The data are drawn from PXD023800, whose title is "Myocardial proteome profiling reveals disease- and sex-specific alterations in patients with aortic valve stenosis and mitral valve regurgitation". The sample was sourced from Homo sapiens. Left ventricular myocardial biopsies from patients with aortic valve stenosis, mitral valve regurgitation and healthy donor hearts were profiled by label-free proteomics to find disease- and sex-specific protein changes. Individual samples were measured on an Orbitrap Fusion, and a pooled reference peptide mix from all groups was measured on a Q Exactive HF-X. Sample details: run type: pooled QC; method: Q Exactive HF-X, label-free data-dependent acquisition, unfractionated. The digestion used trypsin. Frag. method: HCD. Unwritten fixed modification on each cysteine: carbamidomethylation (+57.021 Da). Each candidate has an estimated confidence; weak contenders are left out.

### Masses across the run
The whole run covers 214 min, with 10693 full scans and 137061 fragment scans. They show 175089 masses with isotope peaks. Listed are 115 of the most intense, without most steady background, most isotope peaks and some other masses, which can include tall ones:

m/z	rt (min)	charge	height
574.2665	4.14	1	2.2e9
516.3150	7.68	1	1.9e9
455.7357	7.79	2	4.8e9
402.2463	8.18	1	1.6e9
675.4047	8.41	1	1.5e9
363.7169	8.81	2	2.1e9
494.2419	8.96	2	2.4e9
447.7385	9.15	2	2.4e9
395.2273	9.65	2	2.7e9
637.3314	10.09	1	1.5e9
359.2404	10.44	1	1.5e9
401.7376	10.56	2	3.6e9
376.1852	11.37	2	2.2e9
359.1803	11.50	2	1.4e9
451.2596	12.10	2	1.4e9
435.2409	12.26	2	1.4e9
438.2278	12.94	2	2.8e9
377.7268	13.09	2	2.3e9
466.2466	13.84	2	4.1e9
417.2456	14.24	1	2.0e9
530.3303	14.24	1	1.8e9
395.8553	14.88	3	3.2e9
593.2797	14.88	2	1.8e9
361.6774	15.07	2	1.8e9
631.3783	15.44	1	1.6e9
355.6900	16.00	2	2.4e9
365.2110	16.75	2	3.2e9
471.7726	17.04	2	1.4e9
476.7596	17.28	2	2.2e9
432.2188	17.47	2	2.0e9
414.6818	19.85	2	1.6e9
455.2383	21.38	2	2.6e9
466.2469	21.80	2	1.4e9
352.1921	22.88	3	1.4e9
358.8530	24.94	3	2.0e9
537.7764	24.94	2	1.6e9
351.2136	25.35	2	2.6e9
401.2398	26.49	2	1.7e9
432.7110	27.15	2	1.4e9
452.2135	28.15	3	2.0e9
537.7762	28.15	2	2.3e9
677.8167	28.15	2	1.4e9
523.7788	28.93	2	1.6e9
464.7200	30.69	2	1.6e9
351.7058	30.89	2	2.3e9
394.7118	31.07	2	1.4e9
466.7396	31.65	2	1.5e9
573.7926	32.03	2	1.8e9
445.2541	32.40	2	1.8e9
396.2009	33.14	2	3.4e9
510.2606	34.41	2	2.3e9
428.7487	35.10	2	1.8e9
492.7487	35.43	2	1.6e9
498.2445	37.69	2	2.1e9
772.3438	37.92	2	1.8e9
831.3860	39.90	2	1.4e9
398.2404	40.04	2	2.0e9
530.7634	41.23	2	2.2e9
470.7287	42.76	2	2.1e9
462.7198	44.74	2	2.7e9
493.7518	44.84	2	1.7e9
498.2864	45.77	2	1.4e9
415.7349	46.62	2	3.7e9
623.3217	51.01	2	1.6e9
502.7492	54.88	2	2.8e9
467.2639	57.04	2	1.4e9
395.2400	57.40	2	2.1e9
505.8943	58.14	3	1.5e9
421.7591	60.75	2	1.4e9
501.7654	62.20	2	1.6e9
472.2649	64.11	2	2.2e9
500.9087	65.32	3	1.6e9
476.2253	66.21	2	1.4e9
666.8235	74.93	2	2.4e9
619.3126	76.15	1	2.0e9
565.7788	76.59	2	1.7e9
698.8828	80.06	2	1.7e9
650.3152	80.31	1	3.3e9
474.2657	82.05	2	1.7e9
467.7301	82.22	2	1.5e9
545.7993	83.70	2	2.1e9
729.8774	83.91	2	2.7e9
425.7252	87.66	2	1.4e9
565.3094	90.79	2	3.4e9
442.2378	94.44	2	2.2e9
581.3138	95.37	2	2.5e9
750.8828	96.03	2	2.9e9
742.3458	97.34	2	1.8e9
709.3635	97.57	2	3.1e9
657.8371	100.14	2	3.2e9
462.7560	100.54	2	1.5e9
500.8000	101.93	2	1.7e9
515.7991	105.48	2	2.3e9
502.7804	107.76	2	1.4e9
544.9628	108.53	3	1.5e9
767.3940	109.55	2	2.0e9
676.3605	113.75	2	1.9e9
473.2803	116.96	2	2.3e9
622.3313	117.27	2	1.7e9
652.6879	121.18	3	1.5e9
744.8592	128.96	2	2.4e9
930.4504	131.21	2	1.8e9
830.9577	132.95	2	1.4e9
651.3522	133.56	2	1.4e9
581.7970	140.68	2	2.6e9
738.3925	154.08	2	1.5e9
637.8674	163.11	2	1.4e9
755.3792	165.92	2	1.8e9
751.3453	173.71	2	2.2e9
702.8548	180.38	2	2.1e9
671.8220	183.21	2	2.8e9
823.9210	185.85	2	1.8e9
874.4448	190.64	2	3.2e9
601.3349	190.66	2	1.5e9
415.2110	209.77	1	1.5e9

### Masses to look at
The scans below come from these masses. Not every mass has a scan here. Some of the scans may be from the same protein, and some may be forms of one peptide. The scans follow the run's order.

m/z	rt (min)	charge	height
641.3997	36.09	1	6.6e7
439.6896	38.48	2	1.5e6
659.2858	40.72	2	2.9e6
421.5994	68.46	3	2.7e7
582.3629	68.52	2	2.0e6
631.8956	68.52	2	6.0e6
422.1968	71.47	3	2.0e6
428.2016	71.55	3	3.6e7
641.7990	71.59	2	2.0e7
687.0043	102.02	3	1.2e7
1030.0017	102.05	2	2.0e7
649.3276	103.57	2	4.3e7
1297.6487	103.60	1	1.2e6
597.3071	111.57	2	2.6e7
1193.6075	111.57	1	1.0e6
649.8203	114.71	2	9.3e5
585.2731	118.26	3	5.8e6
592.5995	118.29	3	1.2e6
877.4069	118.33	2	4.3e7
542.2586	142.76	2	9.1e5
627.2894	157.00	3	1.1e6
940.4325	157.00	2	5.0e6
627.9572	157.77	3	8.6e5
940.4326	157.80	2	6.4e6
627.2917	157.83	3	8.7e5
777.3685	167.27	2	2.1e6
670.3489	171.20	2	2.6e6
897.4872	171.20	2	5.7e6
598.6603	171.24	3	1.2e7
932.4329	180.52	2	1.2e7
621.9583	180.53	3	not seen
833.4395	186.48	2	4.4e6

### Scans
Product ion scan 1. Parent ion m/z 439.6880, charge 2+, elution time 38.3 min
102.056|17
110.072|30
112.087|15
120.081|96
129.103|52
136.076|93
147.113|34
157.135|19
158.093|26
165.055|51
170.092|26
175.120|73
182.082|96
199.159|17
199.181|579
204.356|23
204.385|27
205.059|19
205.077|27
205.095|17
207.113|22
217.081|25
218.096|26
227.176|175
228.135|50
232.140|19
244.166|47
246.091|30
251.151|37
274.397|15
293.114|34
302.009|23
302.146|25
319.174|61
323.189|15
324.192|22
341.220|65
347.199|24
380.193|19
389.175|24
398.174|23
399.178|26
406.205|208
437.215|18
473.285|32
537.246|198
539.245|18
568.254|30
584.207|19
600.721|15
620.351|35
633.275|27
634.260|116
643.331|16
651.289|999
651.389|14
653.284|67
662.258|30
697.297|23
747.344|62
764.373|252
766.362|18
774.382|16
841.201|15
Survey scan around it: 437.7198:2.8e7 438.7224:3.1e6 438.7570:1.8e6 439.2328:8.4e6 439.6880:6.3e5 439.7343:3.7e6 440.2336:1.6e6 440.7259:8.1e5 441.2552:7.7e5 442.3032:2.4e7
Fragment assignments:
m/z 102.06: immonium E
m/z 110.07: immonium H
m/z 136.08: immonium Y
m/z 182.08: y1
m/z 251.15: b2
m/z 293.11: y2-H2O
m/z 380.19: b3
m/z 437.22: b4
m/z 568.25: b5
m/z 697.30: b6
Matches:
* LHEGMEY - 80%
Protein: Titin (TTN, Q8WZ42), if the peptide is right

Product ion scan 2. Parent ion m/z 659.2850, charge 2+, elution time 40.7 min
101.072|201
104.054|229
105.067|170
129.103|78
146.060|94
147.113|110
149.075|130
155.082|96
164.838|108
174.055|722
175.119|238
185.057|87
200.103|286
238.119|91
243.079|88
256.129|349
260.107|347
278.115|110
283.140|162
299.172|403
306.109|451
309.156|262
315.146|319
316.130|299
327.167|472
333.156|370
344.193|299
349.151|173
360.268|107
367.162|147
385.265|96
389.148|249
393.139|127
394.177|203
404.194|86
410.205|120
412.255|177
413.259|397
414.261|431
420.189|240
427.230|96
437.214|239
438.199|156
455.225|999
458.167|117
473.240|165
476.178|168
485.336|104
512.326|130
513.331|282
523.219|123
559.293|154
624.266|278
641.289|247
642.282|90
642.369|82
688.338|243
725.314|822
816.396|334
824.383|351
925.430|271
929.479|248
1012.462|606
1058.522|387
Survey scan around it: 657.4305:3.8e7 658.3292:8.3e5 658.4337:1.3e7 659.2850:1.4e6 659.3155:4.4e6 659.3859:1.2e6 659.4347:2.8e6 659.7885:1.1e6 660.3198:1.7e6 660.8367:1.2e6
Fragment assignments:
m/z 129.10: y1-H2O
m/z 147.11: y1
m/z 278.12: a2
m/z 306.11: b2
m/z 393.14: b3
m/z 394.18: y3
m/z 476.18: b4-H2O
m/z 523.22: y4
m/z 624.27: y5
m/z 725.31: y6
m/z 824.38: y7
m/z 925.43: y8
m/z 1012.46: y9
Matches:
* SW[Dioxidation]STVTTECSK - 90%
Protein: Titin (TTN, Q8WZ42)

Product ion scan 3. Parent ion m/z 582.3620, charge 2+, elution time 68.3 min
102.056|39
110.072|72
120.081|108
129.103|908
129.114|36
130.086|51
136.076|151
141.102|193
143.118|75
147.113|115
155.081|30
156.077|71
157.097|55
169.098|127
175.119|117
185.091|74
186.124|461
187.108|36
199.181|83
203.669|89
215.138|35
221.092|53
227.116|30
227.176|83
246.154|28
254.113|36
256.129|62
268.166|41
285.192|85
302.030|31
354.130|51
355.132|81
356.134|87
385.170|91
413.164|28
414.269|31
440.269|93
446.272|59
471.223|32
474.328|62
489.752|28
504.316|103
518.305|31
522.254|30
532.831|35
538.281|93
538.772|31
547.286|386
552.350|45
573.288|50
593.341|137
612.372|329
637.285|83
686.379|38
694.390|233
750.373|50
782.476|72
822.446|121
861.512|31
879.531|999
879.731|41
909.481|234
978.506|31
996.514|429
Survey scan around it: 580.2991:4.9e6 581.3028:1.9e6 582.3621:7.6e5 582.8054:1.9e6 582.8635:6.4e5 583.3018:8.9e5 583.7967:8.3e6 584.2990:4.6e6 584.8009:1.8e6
Fragment assignments:
m/z 129.10: a2
m/z 130.09: y1-NH3
m/z 147.11: y1
m/z 157.10: b2
m/z 256.13: int. PTG
m/z 268.17: b3-NH3
m/z 285.19: b3
m/z 414.27: y4
m/z 440.27: y9++
m/z 504.32: y10++
m/z 532.83: y11++
m/z 552.35: b6
m/z 612.37: y6
m/z 782.48: y8
m/z 861.51: y9-H2O
m/z 879.53: y9
Matches:
* VGKPGIPTGPIK - 99%
Protein: Titin (TTN, Q8WZ42)

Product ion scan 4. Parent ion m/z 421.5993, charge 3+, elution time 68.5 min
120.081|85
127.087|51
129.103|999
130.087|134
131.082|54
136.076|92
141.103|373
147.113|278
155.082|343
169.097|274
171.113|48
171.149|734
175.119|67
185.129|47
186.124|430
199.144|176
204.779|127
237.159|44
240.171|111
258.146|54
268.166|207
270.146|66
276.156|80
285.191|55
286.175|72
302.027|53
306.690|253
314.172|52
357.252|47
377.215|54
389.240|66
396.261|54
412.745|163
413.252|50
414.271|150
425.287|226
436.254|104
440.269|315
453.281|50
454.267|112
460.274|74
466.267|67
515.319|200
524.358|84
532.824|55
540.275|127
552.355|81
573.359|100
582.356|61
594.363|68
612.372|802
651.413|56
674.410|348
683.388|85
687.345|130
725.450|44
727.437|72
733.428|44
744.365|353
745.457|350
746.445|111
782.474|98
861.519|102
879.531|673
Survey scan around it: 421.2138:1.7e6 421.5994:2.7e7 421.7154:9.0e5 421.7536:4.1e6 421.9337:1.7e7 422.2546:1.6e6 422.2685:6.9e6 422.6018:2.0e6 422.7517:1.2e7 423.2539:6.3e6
Compared with scan 3, the neutral mass is about 99.07 Da heavier. Recurring here: scan 3's y1, y4, y6, y8, y9, y9++ and y11++. Shifted by that mass: scan 3's b6 to 651.41 (b7 here).
Fragment assignments:
m/z 129.10: y1-H2O
m/z 130.09: y1-NH3
m/z 147.11: y1
m/z 171.15: a2
m/z 199.14: b2
m/z 268.17: int. PGI
m/z 285.19: int. VGK
m/z 306.69: y6++
m/z 357.25: y3
m/z 396.26: y4-H2O
m/z 414.27: y4
m/z 440.27: y9++
m/z 466.27: int. PGIPT
m/z 515.32: y5
m/z 532.82: y11++
m/z 573.36: y12-H2O++
m/z 582.36: y12++
m/z 594.36: y6-H2O
m/z 612.37: y6
m/z 651.41: b7
m/z 725.45: y7
m/z 782.47: y8
m/z 861.52: y9-H2O
m/z 879.53: y9
Matches:
* VVGKPGIPTGPIK - 99%
Protein: Titin (TTN, Q8WZ42)

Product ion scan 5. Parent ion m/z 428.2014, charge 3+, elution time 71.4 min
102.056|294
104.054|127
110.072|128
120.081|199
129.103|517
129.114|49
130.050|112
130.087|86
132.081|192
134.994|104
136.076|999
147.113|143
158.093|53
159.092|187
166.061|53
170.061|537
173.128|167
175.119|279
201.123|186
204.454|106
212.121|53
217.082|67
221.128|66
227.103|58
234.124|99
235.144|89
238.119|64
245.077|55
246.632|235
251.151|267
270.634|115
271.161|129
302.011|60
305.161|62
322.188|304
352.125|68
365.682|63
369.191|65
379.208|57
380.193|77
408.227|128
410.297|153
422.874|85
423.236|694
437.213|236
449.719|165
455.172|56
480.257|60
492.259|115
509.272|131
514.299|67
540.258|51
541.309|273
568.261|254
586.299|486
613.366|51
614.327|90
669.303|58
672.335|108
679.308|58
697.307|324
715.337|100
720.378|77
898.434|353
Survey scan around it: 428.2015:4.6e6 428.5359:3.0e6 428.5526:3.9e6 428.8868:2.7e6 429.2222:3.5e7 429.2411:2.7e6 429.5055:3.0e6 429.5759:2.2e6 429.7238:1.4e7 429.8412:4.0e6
Fragment assignments:
m/z 102.06: immonium E
m/z 104.05: immonium M
m/z 110.07: immonium H
m/z 120.08: immonium F
m/z 129.11: immonium R
m/z 136.08: immonium Y
m/z 158.09: y1-NH3
m/z 175.12: y1
m/z 212.12: y3++
m/z 251.15: b2
m/z 305.16: y2-NH3
m/z 322.19: y2
m/z 380.19: b3
m/z 423.24: y3
m/z 437.21: b4
m/z 455.17: int. HEGM
m/z 540.26: a5
m/z 568.26: b5
m/z 586.30: y4
m/z 715.34: y5
Matches:
* LHEGMEYTFR - 99%
Protein: Titin (TTN, Q8WZ42)

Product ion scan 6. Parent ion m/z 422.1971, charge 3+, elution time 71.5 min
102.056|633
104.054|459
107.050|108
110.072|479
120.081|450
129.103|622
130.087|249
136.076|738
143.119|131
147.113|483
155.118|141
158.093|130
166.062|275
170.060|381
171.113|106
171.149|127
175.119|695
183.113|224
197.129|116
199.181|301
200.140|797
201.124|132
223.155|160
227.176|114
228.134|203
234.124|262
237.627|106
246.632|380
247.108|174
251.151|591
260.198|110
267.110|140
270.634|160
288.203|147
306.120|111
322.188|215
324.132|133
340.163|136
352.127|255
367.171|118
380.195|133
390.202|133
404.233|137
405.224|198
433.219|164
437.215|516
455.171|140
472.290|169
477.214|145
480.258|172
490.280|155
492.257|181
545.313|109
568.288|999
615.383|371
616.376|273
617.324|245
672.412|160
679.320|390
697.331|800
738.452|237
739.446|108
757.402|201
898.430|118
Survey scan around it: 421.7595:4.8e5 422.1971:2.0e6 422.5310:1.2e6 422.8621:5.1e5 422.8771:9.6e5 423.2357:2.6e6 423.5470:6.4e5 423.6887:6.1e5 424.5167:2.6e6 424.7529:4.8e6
Compared with scan 5, the neutral mass is about 18.01 Da lighter. Recurring here: scan 5's b2, b3, b4, y1 and y2. Moved by the same mass: that scan's y3 to 405.22, y4 to 568.29, y5 to 697.33.
Fragment assignments:
m/z 102.06: immonium E
m/z 104.05: immonium M
m/z 110.07: immonium H
m/z 120.08: immonium F
m/z 136.08: immonium Y
m/z 158.09: y1-NH3
m/z 175.12: y1
m/z 223.16: a2
m/z 247.11: int. YT[Dehydrated]
m/z 251.15: b2
m/z 267.11: int. HE
m/z 306.12: int. HEG-H2O
m/z 322.19: y2
m/z 324.13: int. HEG
m/z 340.16: y5-H2O++
m/z 380.20: b3
m/z 405.22: y3
m/z 437.22: b4
m/z 455.17: int. HEGM
m/z 568.29: y4
m/z 679.32: y5-H2O
m/z 697.33: y5
Matches:
* LHEGMEYT[Dehydrated]FR - 90%
Protein: Titin (TTN, Q8WZ42)

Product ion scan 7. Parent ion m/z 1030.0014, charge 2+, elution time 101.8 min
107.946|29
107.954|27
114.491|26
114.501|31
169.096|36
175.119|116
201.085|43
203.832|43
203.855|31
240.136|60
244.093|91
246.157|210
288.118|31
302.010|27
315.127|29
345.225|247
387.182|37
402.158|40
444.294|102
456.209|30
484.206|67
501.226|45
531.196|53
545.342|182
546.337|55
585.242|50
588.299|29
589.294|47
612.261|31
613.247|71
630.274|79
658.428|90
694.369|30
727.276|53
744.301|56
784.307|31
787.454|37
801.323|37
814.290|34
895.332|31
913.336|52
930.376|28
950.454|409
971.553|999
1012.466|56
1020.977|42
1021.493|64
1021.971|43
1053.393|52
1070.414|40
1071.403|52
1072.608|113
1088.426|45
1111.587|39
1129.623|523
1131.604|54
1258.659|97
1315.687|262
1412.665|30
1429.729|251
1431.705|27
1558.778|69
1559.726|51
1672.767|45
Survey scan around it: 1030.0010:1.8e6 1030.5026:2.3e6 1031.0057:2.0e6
Fragment assignments:
m/z 169.10: b2-H2O
m/z 175.12: y1
m/z 201.09: int. AE
m/z 240.14: b3-H2O
m/z 244.09: int. EN
m/z 246.16: y2
m/z 288.12: int. SAE
m/z 345.23: y3
m/z 387.18: b4
m/z 444.29: y4
m/z 484.21: b5-NH3
m/z 501.23: b5
m/z 545.34: y5
m/z 612.26: b6-H2O
m/z 613.25: b6-NH3
m/z 630.27: b6
m/z 658.43: y6
m/z 727.28: b7-NH3
m/z 784.31: b8-NH3
m/z 787.45: y7
m/z 801.32: b8
m/z 930.38: b9
m/z 971.55: y9
m/z 1020.98: precursor-H2O++
m/z 1021.49: precursor-NH3++
m/z 1072.61: y10
m/z 1129.62: y11
m/z 1258.66: y12
m/z 1315.69: y13
m/z 1429.73: y14
m/z 1558.78: y15
Matches:
* VSAENENGEGTPSEITVVAR - 99%
Protein: Titin (TTN, Q8WZ42)

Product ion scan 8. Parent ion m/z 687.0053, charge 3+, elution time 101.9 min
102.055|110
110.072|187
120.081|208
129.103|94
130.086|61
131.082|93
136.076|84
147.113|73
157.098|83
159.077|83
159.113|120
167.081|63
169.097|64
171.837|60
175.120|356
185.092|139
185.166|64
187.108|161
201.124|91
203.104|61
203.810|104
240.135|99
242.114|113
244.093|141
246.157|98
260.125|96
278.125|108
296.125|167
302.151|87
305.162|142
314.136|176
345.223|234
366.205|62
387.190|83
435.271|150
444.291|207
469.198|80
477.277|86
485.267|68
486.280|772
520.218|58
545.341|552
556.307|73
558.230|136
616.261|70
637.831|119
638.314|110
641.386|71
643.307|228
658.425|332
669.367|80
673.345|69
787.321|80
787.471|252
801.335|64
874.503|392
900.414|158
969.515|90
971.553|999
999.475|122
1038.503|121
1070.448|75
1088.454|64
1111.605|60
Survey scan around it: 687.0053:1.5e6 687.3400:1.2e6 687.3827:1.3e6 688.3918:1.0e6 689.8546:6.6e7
The same neutral mass as scan 7, at another charge and at about the same time. The peaks in common include that scan's y1, y2, y3, y4, y5, y6, y7 and y9.
Fragment assignments:
m/z 102.06: immonium E
m/z 131.08: int. SA-CO
m/z 157.10: int. PS-CO
m/z 159.08: int. SA
m/z 159.11: a2
m/z 167.08: int. PS-H2O
m/z 169.10: b2-H2O
m/z 175.12: y1
m/z 185.09: int. PS
m/z 187.11: b2
m/z 201.12: int. TV
m/z 240.14: b3-H2O
m/z 244.09: int. EN
m/z 246.16: y2
m/z 296.13: int. PSE-H2O
m/z 314.14: int. PSE
m/z 345.22: y3
m/z 387.19: b4
m/z 444.29: y4
m/z 477.28: y9-H2O++
m/z 486.28: y9++
m/z 545.34: y5
m/z 556.31: y11-H2O++
m/z 641.39: y6-NH3
m/z 658.43: y6
m/z 787.47: y7
m/z 801.34: b8
m/z 874.50: y8
m/z 971.55: y9
m/z 1070.45: b11-H2O
m/z 1088.45: b11
m/z 1111.61: y11-H2O
Matches:
* VSAENENGEGTPSEITVVAR - 99%
Protein: Titin (TTN, Q8WZ42)

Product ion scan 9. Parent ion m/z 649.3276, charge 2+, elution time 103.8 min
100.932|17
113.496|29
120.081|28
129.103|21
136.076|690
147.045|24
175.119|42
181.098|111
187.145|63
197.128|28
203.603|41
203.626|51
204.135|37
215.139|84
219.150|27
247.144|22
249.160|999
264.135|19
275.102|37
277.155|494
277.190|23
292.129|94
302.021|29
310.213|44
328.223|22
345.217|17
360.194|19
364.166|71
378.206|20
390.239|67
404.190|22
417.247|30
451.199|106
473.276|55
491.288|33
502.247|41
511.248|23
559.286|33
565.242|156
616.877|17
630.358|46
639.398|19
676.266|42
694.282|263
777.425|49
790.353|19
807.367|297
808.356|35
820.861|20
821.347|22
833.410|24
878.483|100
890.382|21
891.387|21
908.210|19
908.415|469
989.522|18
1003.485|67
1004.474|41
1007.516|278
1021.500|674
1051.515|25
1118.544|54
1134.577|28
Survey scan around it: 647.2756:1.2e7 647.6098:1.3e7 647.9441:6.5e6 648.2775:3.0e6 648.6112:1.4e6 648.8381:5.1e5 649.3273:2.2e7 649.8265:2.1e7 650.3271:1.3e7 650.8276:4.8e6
Fragment assignments:
m/z 129.10: y1-H2O
m/z 136.08: immonium Y
m/z 187.15: int. LT-CO
m/z 197.13: int. LT-H2O
m/z 204.14: y2
m/z 215.14: int. LT
m/z 249.16: a2
m/z 277.16: b2
m/z 310.21: int. ILT-H2O
m/z 328.22: int. ILT
m/z 364.17: y3
m/z 390.24: b3
m/z 404.19: y7++
m/z 451.20: y4
m/z 473.28: b4-H2O
m/z 491.29: b4
m/z 502.25: y9-H2O++
m/z 511.25: y9++
m/z 559.29: y10-NH3++
m/z 565.24: y5
m/z 676.27: y6-H2O
m/z 694.28: y6
m/z 790.35: y7-NH3
m/z 807.37: y7
m/z 891.39: y8-NH3
m/z 908.42: y8
m/z 1003.49: y9-H2O
m/z 1004.47: y9-NH3
m/z 1021.50: y9
m/z 1134.58: y10
Matches:
* YILTLENSCGK - 99%
Protein: Titin (TTN, Q8WZ42)
Probable co-eluting peptide: YQETFNVIER, charge 2, m/z 649.82; its peaks: y1 175.12, b2 292.13, y3 417.25, y5 630.36, y6 777.43, y8 1007.52

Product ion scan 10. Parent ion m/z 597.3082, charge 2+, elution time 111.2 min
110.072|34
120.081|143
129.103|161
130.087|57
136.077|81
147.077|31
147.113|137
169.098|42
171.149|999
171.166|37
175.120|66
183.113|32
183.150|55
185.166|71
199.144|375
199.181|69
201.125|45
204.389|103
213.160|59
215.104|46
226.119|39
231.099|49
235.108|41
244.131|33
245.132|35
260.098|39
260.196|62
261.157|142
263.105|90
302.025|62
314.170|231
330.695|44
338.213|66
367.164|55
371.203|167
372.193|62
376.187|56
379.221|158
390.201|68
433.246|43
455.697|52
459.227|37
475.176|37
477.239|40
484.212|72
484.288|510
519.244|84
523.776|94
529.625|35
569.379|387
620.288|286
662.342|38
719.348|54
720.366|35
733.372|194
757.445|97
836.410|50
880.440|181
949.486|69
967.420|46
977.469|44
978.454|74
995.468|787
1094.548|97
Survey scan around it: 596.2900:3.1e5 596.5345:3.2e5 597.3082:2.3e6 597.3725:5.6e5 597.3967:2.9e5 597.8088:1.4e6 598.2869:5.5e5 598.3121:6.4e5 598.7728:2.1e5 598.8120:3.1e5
Fragment assignments:
m/z 120.08: immonium F
m/z 129.10: y1-H2O
m/z 130.09: y1-NH3
m/z 147.11: y1
m/z 171.15: a2
m/z 199.14: b2
m/z 215.10: int. VD
m/z 231.10: int. TE
m/z 235.11: int. DF-CO
m/z 244.13: y2-NH3
m/z 261.16: y2
m/z 263.11: int. DF
m/z 314.17: b3
m/z 372.19: y3-H2O
m/z 376.19: int. DFL
m/z 390.20: y3
m/z 519.24: y4
m/z 620.29: y5
m/z 733.37: y6
m/z 880.44: y7
m/z 977.47: y8-H2O
m/z 978.45: y8-NH3
m/z 995.47: y8
m/z 1094.55: y9
Matches:
* VVDFLTEENK - 99%
Protein: Titin (TTN, Q8WZ42)

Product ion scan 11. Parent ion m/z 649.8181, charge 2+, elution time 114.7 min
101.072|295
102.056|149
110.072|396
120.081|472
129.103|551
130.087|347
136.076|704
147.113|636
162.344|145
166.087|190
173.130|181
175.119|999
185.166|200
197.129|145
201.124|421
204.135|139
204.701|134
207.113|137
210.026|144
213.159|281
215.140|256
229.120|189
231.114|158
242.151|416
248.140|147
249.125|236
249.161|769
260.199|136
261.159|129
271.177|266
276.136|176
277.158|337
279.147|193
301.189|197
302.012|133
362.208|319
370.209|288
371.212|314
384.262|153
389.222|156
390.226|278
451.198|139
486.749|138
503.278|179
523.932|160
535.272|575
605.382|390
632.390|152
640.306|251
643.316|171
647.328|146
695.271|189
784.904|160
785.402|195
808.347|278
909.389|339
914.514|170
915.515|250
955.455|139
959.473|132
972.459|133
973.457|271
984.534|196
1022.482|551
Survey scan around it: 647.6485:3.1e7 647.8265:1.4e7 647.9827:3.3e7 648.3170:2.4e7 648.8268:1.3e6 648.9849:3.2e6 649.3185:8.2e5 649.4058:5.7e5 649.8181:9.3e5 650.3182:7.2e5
Against scan 9, this peptide measures about 0.98 Da heavier. Recurring here: that scan's b2, y2 and y4. Moved by the same mass: scan 9's y6 to 695.27, y7 to 808.35, y8 to 909.39, y9 to 1022.48.
Fragment assignments:
m/z 102.06: immonium E
m/z 129.10: y1-H2O
m/z 130.09: y1-NH3
m/z 136.08: immonium Y
m/z 147.11: y1
m/z 204.14: y2
m/z 249.16: a2
m/z 277.16: b2
m/z 451.20: y4
m/z 695.27: y6
m/z 808.35: y7
m/z 909.39: y8
m/z 1022.48: y9
Matches:
* YILTLEN[Deamidated]SCGK - 98%
Protein: Titin (TTN, Q8WZ42)

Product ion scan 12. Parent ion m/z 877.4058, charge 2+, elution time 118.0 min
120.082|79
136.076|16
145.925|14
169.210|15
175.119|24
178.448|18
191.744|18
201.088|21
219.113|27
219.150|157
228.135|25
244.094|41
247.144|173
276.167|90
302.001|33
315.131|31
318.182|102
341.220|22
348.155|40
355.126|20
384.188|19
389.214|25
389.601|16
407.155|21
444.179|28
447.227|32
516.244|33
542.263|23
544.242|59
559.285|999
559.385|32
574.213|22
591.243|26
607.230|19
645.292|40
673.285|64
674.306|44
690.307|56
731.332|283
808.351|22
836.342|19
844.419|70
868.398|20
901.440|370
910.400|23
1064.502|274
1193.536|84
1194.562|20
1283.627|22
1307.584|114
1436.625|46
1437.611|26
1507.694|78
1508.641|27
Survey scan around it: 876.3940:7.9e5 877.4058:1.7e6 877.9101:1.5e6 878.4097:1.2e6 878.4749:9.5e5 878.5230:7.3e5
Fragment assignments:
m/z 120.08: immonium F
m/z 136.08: immonium Y
m/z 175.12: y1
m/z 201.09: int. AE
m/z 219.11: int. FA
m/z 219.15: a2
m/z 228.14: int. GIG
m/z 244.09: int. EN
m/z 247.14: b2
m/z 276.17: y2
m/z 315.13: int. AEN
m/z 318.18: b3
m/z 348.16: int. FAE
m/z 407.16: int. NEY
m/z 447.23: b4
m/z 542.26: y5-NH3
m/z 544.24: b5-NH3
m/z 559.29: y5
m/z 645.29: y12-H2O++
m/z 673.29: b6-NH3
m/z 674.31: y6
m/z 690.31: b6
m/z 731.33: y7
m/z 836.34: b7-NH3
m/z 844.42: y8
m/z 868.40: precursor-H2O++
m/z 901.44: y9
m/z 910.40: b8
m/z 1064.50: y10
m/z 1193.54: y11
m/z 1307.58: y12
m/z 1436.63: y13
Matches:
* VFAENEYGIGDPGETR - 99%
Protein: Titin (TTN, Q8WZ42)

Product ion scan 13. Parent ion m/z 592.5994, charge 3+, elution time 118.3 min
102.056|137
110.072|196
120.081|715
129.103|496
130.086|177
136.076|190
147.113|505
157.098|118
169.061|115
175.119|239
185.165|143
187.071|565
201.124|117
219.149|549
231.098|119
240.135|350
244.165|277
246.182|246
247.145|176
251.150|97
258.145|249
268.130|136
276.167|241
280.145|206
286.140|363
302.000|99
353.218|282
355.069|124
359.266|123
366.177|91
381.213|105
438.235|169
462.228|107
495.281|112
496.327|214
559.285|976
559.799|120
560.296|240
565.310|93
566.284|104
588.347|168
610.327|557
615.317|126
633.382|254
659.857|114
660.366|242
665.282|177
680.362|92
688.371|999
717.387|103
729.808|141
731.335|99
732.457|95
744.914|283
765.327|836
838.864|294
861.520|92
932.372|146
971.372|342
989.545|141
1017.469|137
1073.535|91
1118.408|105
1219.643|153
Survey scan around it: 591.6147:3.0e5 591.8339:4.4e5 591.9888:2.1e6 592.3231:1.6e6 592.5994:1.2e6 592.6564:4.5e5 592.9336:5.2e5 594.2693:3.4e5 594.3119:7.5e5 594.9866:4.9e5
Compared with scan 12, this peptide measures about 21.98 Da heavier. Shared peaks include that scan's b2, y1, y2, y5 and y7. Shifted by that mass: that scan's b8 to 932.37.
Fragment assignments:
m/z 102.06: immonium E
m/z 120.08: immonium F
m/z 136.08: immonium Y
m/z 175.12: y1
m/z 219.15: a2
m/z 247.15: b2
m/z 276.17: y2
m/z 280.15: y5++
m/z 286.14: int. IGD
m/z 462.23: y4
m/z 559.29: y5
m/z 665.28: y12++
m/z 729.81: y13++
m/z 731.34: y7
m/z 765.33: y14++
m/z 838.86: y15++
m/z 932.37: b8
Matches:
* VFAENEYGIGDPGETR and a sodium ion in place of a proton (+21.982 Da), position not fixed by the fragments - 90%
Protein: Titin (TTN, Q8WZ42)

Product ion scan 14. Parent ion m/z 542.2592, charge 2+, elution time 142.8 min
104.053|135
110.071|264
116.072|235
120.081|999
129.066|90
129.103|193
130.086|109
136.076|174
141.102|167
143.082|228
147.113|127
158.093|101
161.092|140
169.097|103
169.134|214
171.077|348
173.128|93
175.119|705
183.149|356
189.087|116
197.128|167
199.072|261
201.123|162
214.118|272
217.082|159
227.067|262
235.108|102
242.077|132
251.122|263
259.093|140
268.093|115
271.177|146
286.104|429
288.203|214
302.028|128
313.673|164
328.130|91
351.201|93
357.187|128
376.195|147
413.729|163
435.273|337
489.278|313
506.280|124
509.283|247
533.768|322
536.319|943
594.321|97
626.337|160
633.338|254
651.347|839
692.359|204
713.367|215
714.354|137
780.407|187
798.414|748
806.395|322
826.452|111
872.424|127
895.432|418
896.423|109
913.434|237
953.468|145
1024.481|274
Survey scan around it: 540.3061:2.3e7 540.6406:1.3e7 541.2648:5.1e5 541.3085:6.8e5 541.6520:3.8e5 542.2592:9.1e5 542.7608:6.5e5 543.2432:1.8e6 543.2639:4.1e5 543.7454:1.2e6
Fragment assignments:
m/z 120.08: immonium F
m/z 158.09: y1-NH3
m/z 161.09: a2
m/z 171.08: b2-H2O
m/z 175.12: y1
m/z 189.09: b2
m/z 199.07: int. TD[Dehydrated]
m/z 217.08: int. DT
m/z 268.09: b3-H2O
m/z 271.18: y2-NH3
m/z 286.10: b3
m/z 288.20: y2
m/z 435.27: y3
m/z 536.32: y4
m/z 633.34: y5-H2O
m/z 651.35: y5
m/z 780.41: y6-H2O
m/z 798.41: y6
m/z 895.43: y7
Matches:
* STD[Dehydrated]FDTFLR - 80%
Protein: Titin (TTN, Q8WZ42), if the peptide is right

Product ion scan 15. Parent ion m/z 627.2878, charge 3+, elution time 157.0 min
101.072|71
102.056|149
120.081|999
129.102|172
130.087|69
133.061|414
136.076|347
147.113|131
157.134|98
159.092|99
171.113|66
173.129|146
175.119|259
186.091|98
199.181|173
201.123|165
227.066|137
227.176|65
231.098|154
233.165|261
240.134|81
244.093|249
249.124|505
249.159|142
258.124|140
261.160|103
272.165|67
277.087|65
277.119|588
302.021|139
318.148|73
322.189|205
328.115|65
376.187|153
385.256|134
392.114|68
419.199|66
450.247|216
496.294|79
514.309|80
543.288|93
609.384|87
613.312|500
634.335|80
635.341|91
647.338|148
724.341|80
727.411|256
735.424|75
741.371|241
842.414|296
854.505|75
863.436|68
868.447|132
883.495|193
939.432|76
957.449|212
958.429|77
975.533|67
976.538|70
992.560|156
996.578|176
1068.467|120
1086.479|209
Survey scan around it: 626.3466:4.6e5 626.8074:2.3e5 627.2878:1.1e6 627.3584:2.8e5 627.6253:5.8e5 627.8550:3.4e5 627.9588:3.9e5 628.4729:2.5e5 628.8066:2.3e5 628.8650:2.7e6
Fragment assignments:
m/z 101.07: immonium Q
m/z 102.06: immonium E
m/z 120.08: immonium F
m/z 136.08: immonium Y
m/z 171.11: int. GL
m/z 173.13: int. VT-CO
m/z 175.12: y1
m/z 201.12: int. VT
m/z 249.12: a2
m/z 277.09: int. M[Oxidation]E
m/z 277.12: b2
m/z 318.15: int. GLM[Oxidation]
m/z 322.19: y2
m/z 376.19: b3
m/z 392.11: int. M[Oxidation]ED
m/z 419.20: int. TGLM[Oxidation]
m/z 450.25: y3
m/z 613.31: y4
m/z 647.34: b6
m/z 724.34: y5-NH3
m/z 741.37: y5
m/z 842.41: y6
m/z 939.43: y7-H2O
m/z 957.45: y7
m/z 1068.47: y8-H2O
m/z 1086.48: y8
Matches:
* FEVTGLM[Oxidation]EDTQYQFR - 99%
Protein: Titin (TTN, Q8WZ42)

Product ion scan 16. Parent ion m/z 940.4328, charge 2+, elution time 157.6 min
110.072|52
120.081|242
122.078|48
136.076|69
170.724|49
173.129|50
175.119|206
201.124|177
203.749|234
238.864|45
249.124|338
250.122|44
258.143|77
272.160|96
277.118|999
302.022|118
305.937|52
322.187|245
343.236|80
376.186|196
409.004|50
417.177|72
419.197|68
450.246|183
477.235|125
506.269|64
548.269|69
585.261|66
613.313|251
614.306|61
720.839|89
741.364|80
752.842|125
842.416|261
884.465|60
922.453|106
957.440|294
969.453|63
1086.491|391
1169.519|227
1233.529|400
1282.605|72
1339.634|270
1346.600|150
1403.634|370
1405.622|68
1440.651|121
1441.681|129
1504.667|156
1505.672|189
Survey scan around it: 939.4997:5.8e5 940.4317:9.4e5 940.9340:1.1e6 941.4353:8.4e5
The same neutral mass as scan 15, at another charge. The peaks in common include that scan's y1, y2, y3, y4, y5, y6, y7 and y8.
Fragment assignments:
m/z 120.08: immonium F
m/z 136.08: immonium Y
m/z 173.13: int. VT-CO
m/z 175.12: y1
m/z 201.12: int. VT
m/z 249.12: a2
m/z 258.14: int. VTG
m/z 272.16: int. TGL
m/z 277.12: b2
m/z 322.19: y2
m/z 376.19: b3
m/z 419.20: int. TGLM[Oxidation]
m/z 450.25: y3
m/z 477.24: b4
m/z 613.31: y4
m/z 720.84: y12-CH4SO++
m/z 741.36: y5
m/z 752.84: y12++
m/z 842.42: y6
m/z 957.44: y7
m/z 1086.49: y8
m/z 1169.52: y9-CH4SO
m/z 1233.53: y9
m/z 1282.61: y10-CH4SO
m/z 1339.63: y11-CH4SO
m/z 1346.60: y10
m/z 1403.63: y11
m/z 1504.67: y12
m/z 1505.67: y12 iso1
Matches:
* FEVTGLM[Oxidation]EDTQYQFR - 99%
Protein: Titin (TTN, Q8WZ42)

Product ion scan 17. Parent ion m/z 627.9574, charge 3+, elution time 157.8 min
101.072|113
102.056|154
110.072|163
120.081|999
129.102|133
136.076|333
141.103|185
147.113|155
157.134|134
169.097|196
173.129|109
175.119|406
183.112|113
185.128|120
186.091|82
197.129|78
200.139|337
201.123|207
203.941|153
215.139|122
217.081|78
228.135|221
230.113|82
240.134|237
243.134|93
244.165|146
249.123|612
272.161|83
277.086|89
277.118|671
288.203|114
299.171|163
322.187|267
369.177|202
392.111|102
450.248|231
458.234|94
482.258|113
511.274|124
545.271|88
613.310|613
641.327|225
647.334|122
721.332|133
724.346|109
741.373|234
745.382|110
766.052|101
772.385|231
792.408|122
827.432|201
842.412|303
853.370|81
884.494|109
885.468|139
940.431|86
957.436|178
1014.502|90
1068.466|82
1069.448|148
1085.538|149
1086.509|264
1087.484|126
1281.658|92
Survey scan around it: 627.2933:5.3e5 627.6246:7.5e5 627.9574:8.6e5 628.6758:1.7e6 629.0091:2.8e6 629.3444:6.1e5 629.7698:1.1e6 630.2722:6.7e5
Fragment assignments:
m/z 101.07: immonium Q
m/z 102.06: immonium E
m/z 120.08: immonium F
m/z 136.08: immonium Y
m/z 173.13: int. VT-CO
m/z 175.12: y1
m/z 183.11: int. VT-H2O
m/z 201.12: int. VT
m/z 217.08: int. DT
m/z 230.11: int. TQ
m/z 249.12: a2
m/z 272.16: int. TGL
m/z 277.09: int. M[Oxidation]E
m/z 277.12: b2
m/z 322.19: y2
m/z 392.11: int. M[Oxidation]ED
m/z 450.25: y3
m/z 613.31: y4
m/z 647.33: b6
m/z 724.35: y5-NH3
m/z 741.37: y5
m/z 842.41: y6
m/z 940.43: y7-NH3
m/z 957.44: y7
m/z 1068.47: y8-H2O
m/z 1069.45: y8-NH3
Matches:
* FEVTGLM[Oxidation]EDTQYQFR with an M+2 precursor - 99%
Protein: Titin (TTN, Q8WZ42)

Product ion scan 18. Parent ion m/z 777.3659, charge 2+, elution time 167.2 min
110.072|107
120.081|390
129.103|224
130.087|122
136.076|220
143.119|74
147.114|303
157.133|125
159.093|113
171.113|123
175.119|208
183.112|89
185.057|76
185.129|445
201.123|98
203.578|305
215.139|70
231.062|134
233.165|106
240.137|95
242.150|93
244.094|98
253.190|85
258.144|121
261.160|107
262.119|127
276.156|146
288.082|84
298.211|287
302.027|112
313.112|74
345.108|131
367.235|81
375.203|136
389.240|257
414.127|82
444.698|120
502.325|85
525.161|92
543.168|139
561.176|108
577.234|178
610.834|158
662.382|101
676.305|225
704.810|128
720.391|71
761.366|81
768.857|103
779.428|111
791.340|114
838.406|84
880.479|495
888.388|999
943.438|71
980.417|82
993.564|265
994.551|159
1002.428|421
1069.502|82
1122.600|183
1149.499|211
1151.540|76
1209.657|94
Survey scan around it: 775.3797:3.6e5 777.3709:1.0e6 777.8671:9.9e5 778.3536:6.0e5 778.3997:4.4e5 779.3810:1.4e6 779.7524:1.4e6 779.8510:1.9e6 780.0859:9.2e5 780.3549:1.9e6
Fragment assignments:
m/z 129.10: y1-H2O
m/z 130.09: y1-NH3
m/z 136.08: immonium Y
m/z 147.11: y1
m/z 231.06: b2
m/z 258.14: y2-H2O
m/z 276.16: y2
m/z 288.08: b3
m/z 345.11: b4
m/z 389.24: y3
m/z 414.13: b5-H2O
m/z 502.33: y4
m/z 543.17: b6-H2O
m/z 561.18: b6
m/z 768.86: precursor-NH3++
m/z 779.43: y6
m/z 880.48: y7
m/z 993.56: y8
m/z 1122.60: y9
m/z 1209.66: y10
Matches:
* DDGGSEITNYILEK - 90%
Protein: Titin (TTN, Q8WZ42)

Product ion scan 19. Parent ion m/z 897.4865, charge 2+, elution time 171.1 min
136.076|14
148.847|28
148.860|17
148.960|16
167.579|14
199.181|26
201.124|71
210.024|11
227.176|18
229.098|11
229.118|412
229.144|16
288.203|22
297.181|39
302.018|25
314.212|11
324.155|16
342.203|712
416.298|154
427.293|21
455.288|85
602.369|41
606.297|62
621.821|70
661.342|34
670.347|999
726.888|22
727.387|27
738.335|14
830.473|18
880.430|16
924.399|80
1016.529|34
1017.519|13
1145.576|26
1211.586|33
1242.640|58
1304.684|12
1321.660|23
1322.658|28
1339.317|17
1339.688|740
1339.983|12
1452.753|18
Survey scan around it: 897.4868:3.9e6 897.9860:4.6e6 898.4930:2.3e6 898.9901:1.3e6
Fragment assignments:
m/z 199.18: int. IL-CO
m/z 201.12: a2
m/z 227.18: int. IL
m/z 229.12: b2
m/z 314.21: a3
m/z 324.16: int. PPE
m/z 342.20: b3
m/z 416.30: y3
m/z 427.29: a4
m/z 455.29: b4
m/z 602.37: y5
m/z 621.82: y11++
m/z 661.34: y12-H2O++
m/z 670.35: y12++
m/z 726.89: y13++
m/z 727.39: y13++ iso1
m/z 830.47: y7
m/z 1016.53: y9
m/z 1145.58: y10
m/z 1242.64: y11
m/z 1322.66: y12-NH3
m/z 1339.69: y12
Matches:
* DILIPPEGELDADLRK - 99%
Protein: Titin (TTN, Q8WZ42)

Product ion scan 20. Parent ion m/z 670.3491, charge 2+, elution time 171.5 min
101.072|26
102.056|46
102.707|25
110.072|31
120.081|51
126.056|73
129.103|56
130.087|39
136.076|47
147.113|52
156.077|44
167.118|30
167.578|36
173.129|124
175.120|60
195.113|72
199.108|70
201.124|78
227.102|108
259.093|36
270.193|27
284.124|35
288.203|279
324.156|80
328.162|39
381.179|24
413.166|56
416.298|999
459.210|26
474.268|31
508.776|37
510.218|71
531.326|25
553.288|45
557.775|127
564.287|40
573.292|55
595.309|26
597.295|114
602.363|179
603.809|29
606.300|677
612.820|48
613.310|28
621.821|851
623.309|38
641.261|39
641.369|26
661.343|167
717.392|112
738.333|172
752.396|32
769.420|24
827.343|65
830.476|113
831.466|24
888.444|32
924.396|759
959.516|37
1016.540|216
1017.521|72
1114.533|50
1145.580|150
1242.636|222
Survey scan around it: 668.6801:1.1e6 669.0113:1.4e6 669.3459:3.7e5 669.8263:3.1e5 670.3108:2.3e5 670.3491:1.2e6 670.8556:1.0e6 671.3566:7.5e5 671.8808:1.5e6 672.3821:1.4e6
Compared with scan 19, the neutral mass is about 454.27 Da lighter. The two peak together, so the shorter may have broken off the longer in the ion source. The peaks in common include that scan's y3, y5, y7, y9, y10, y11 and y11++.
Fragment assignments:
m/z 102.06: immonium E
m/z 129.10: y1-H2O
m/z 130.09: y1-NH3
m/z 147.11: y1
m/z 167.12: a2
m/z 195.11: b2
m/z 199.11: int. PE-CO
m/z 227.10: int. PE
m/z 270.19: int. LR
m/z 284.12: int. PEG
m/z 324.16: b3
m/z 381.18: b4
m/z 413.17: int. PEGE
m/z 416.30: y3
m/z 508.78: y9++
m/z 510.22: b5
m/z 531.33: y4
m/z 564.29: y10-H2O++
m/z 573.29: y10++
m/z 595.31: a6
m/z 597.30: b11++
m/z 602.36: y5
m/z 612.82: y11-H2O++
m/z 613.31: y11-NH3++
m/z 621.82: y11++
m/z 623.31: b6
m/z 661.34: precursor-H2O++
m/z 717.39: y6
m/z 738.33: b7
m/z 830.48: y7
m/z 924.40: b9
m/z 959.52: y8
m/z 1016.54: y9
m/z 1145.58: y10
m/z 1242.64: y11
Matches:
* PPEGELDADLRK - 99%
Protein: Titin (TTN, Q8WZ42)

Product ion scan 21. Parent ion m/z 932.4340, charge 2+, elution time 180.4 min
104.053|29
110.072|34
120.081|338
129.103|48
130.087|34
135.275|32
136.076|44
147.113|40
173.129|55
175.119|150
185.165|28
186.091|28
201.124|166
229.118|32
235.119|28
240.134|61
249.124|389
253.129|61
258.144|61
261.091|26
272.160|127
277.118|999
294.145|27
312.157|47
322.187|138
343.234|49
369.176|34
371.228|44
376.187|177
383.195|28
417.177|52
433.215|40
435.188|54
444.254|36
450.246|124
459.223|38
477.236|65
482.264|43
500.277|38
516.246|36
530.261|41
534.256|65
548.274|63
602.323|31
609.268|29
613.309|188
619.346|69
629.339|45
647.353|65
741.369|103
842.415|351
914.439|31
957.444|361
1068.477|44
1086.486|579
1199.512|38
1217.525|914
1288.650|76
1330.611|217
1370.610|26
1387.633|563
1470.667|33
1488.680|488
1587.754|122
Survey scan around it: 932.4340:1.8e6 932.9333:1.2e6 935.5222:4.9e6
Against scan 15, the neutral mass is about 15.99 Da lighter. Recurring here: scan 15's y1, y2, y3, y4, y5, y6, y7 and y8.
Fragment assignments:
m/z 104.05: immonium M
m/z 120.08: immonium F
m/z 136.08: immonium Y
m/z 173.13: int. VT-CO
m/z 175.12: y1
m/z 201.12: int. VT
m/z 229.12: int. EV
m/z 240.13: int. VTG-H2O
m/z 249.12: a2
m/z 258.14: int. VTG
m/z 261.09: int. ME
m/z 272.16: int. TGL
m/z 277.12: b2
m/z 322.19: y2
m/z 371.23: int. VTGL
m/z 376.19: b3
m/z 433.22: y3-NH3
m/z 450.25: y3
m/z 459.22: b4-H2O
m/z 477.24: b4
m/z 516.25: b5-H2O
m/z 534.26: b5
m/z 609.27: y9++
m/z 613.31: y4
m/z 741.37: y5
m/z 842.42: y6
m/z 957.44: y7
m/z 1068.48: y8-H2O
m/z 1086.49: y8
m/z 1199.51: y9-H2O
m/z 1217.53: y9
m/z 1330.61: y10
m/z 1370.61: y11-NH3
m/z 1387.63: y11
m/z 1470.67: y12-H2O
m/z 1488.68: y12
m/z 1587.75: y13
Matches:
* FEVTGLMEDTQYQFR - 99%
Protein: Titin (TTN, Q8WZ42)

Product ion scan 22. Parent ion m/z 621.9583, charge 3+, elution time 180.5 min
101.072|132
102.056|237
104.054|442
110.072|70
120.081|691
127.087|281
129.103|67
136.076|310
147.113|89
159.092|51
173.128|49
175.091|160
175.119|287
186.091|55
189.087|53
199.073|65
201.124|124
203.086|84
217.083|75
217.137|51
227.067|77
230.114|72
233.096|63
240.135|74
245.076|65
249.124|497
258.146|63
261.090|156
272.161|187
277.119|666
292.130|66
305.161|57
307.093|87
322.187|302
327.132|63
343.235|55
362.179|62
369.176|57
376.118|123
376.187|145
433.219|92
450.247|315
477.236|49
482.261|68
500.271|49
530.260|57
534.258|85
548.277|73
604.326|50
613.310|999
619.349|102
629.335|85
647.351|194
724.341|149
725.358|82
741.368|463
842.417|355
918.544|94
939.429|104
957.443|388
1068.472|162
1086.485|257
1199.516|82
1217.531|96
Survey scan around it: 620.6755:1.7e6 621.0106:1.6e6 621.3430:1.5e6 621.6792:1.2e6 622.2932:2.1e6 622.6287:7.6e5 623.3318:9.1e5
The same neutral mass as scan 21, at another charge and at about the same time. Shared peaks include that scan's y2, y3, y4, y5, y6, y7, y8 and y9.
Fragment assignments:
m/z 101.07: immonium Q
m/z 102.06: immonium E
m/z 104.05: immonium M
m/z 120.08: immonium F
m/z 136.08: immonium Y
m/z 173.13: int. VT-CO
m/z 175.12: y1
m/z 189.09: int. DT-CO
m/z 199.07: int. DT-H2O
m/z 201.12: int. VT
m/z 217.08: int. DT
m/z 227.07: int. ED-H2O
m/z 230.11: int. TQ
m/z 233.10: int. ME-CO
m/z 240.14: int. VTG-H2O
m/z 245.08: int. ED
m/z 249.12: a2
m/z 258.15: int. VTG
m/z 261.09: int. ME
m/z 272.16: int. TGL
m/z 277.12: b2
m/z 292.13: int. QY
m/z 305.16: y2-NH3
m/z 322.19: y2
m/z 376.12: int. MED
m/z 376.19: b3
m/z 433.22: y3-NH3
m/z 450.25: y3
m/z 477.24: b4
m/z 534.26: b5
m/z 613.31: y4
m/z 629.34: b6-H2O
m/z 724.34: y5-NH3
m/z 741.37: y5
m/z 842.42: y6
m/z 939.43: y7-H2O
m/z 957.44: y7
m/z 1068.47: y8-H2O
m/z 1086.49: y8
m/z 1199.52: y9-H2O
m/z 1217.53: y9
Matches:
* FEVTGLMEDTQYQFR - 99%
Protein: Titin (TTN, Q8WZ42)

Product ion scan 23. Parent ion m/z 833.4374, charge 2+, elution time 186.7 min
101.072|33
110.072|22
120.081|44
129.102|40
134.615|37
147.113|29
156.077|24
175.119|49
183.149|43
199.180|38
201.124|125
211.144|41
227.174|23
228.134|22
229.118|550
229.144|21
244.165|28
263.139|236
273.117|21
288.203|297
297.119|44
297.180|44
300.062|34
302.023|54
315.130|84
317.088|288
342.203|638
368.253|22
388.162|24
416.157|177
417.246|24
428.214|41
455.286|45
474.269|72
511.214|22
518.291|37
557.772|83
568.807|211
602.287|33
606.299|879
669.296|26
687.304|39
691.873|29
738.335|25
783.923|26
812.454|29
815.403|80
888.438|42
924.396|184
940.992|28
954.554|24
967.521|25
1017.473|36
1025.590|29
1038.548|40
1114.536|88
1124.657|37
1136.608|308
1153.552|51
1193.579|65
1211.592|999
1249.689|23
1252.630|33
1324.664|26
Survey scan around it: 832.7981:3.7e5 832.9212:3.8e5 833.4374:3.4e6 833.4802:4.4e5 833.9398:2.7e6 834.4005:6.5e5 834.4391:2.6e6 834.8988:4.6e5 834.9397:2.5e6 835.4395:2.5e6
Relative to scan 19, this peptide measures about 128.10 Da lighter. The peaks in common include that scan's b2, b3 and b4. Moved by the same mass, divided by the ion's charge: scan 19's y3 to 288.20 (y2 here), y5 to 474.27 (y4 here), y9 to 888.44 (y8 here), y11 to 1114.54 (y10 here), y11++ to 557.77 (y10++ here).
Fragment assignments:
m/z 175.12: y1
m/z 183.15: int. IP-CO
m/z 199.18: int. IL-CO
m/z 201.12: a2
m/z 211.14: int. IP
m/z 227.17: int. IL
m/z 229.12: b2
m/z 288.20: y2
m/z 342.20: b3
m/z 455.29: b4
m/z 474.27: y4
m/z 557.77: y10++
m/z 606.30: y11++
m/z 888.44: y8
m/z 1114.54: y10
m/z 1193.58: y11-H2O
m/z 1211.59: y11
m/z 1324.66: y12
Matches:
* DILIPPEGELDADLR - 99%
Protein: Titin (TTN, Q8WZ42)

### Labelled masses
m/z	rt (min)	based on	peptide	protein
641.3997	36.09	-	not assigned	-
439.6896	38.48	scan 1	LHEGMEY (uncertain)	TTN, if the peptide is right
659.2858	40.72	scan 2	SW[Dioxidation]STVTTECSK	TTN
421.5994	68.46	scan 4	VVGKPGIPTGPIK	TTN
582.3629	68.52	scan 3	VGKPGIPTGPIK	TTN
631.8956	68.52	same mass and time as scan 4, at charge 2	VVGKPGIPTGPIK	TTN
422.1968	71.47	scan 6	LHEGMEYT[Dehydrated]FR	TTN
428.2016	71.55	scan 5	LHEGMEYTFR	TTN
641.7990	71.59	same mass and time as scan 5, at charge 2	LHEGMEYTFR	TTN
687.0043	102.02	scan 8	VSAENENGEGTPSEITVVAR	TTN
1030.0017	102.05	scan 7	VSAENENGEGTPSEITVVAR	TTN
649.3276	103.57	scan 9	YILTLENSCGK	TTN
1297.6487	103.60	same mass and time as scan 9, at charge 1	YILTLENSCGK	TTN
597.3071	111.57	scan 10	VVDFLTEENK	TTN
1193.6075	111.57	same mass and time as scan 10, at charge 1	VVDFLTEENK	TTN
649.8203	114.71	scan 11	YILTLEN[Deamidated]SCGK	TTN
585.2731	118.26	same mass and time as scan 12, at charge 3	VFAENEYGIGDPGETR	TTN
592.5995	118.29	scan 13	VFAENEYGIGDPGETR and a sodium ion in place of a proton (+21.982 Da), position not fixed by the fragments	TTN
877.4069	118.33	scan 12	VFAENEYGIGDPGETR	TTN
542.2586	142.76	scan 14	STD[Dehydrated]FDTFLR (uncertain)	TTN, if the peptide is right
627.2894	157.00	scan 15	FEVTGLM[Oxidation]EDTQYQFR	TTN
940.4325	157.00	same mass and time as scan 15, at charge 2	FEVTGLM[Oxidation]EDTQYQFR	TTN
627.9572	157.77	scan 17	FEVTGLM[Oxidation]EDTQYQFR with an M+2 precursor	TTN
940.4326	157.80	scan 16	FEVTGLM[Oxidation]EDTQYQFR	TTN
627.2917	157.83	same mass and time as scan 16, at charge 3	FEVTGLM[Oxidation]EDTQYQFR	TTN
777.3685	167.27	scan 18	DDGGSEITNYILEK	TTN
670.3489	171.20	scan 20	PPEGELDADLRK	TTN
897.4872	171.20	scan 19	DILIPPEGELDADLRK	TTN
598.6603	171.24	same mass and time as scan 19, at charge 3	DILIPPEGELDADLRK	TTN
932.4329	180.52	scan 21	FEVTGLMEDTQYQFR	TTN
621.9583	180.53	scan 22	FEVTGLMEDTQYQFR	TTN
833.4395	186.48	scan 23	DILIPPEGELDADLR	TTN

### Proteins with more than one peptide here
- Scans 2, 3, 4, 5, 6, 7, 8, 9, 10, 11, 12, 13, 15, 16, 17, 18, 19, 20, 21, 22 and 23: 13 peptides of Titin (TTN, Q8WZ42). These scans cover residues 20576-20590, 20613-20628, 20691-20701, 20759-20769, 20787-20802, 20846-20855, 20882-20901, 20999-21011, 21029-21042 and 21067-21076 of its 34350 residues. Scans 1 and 14 may belong here too.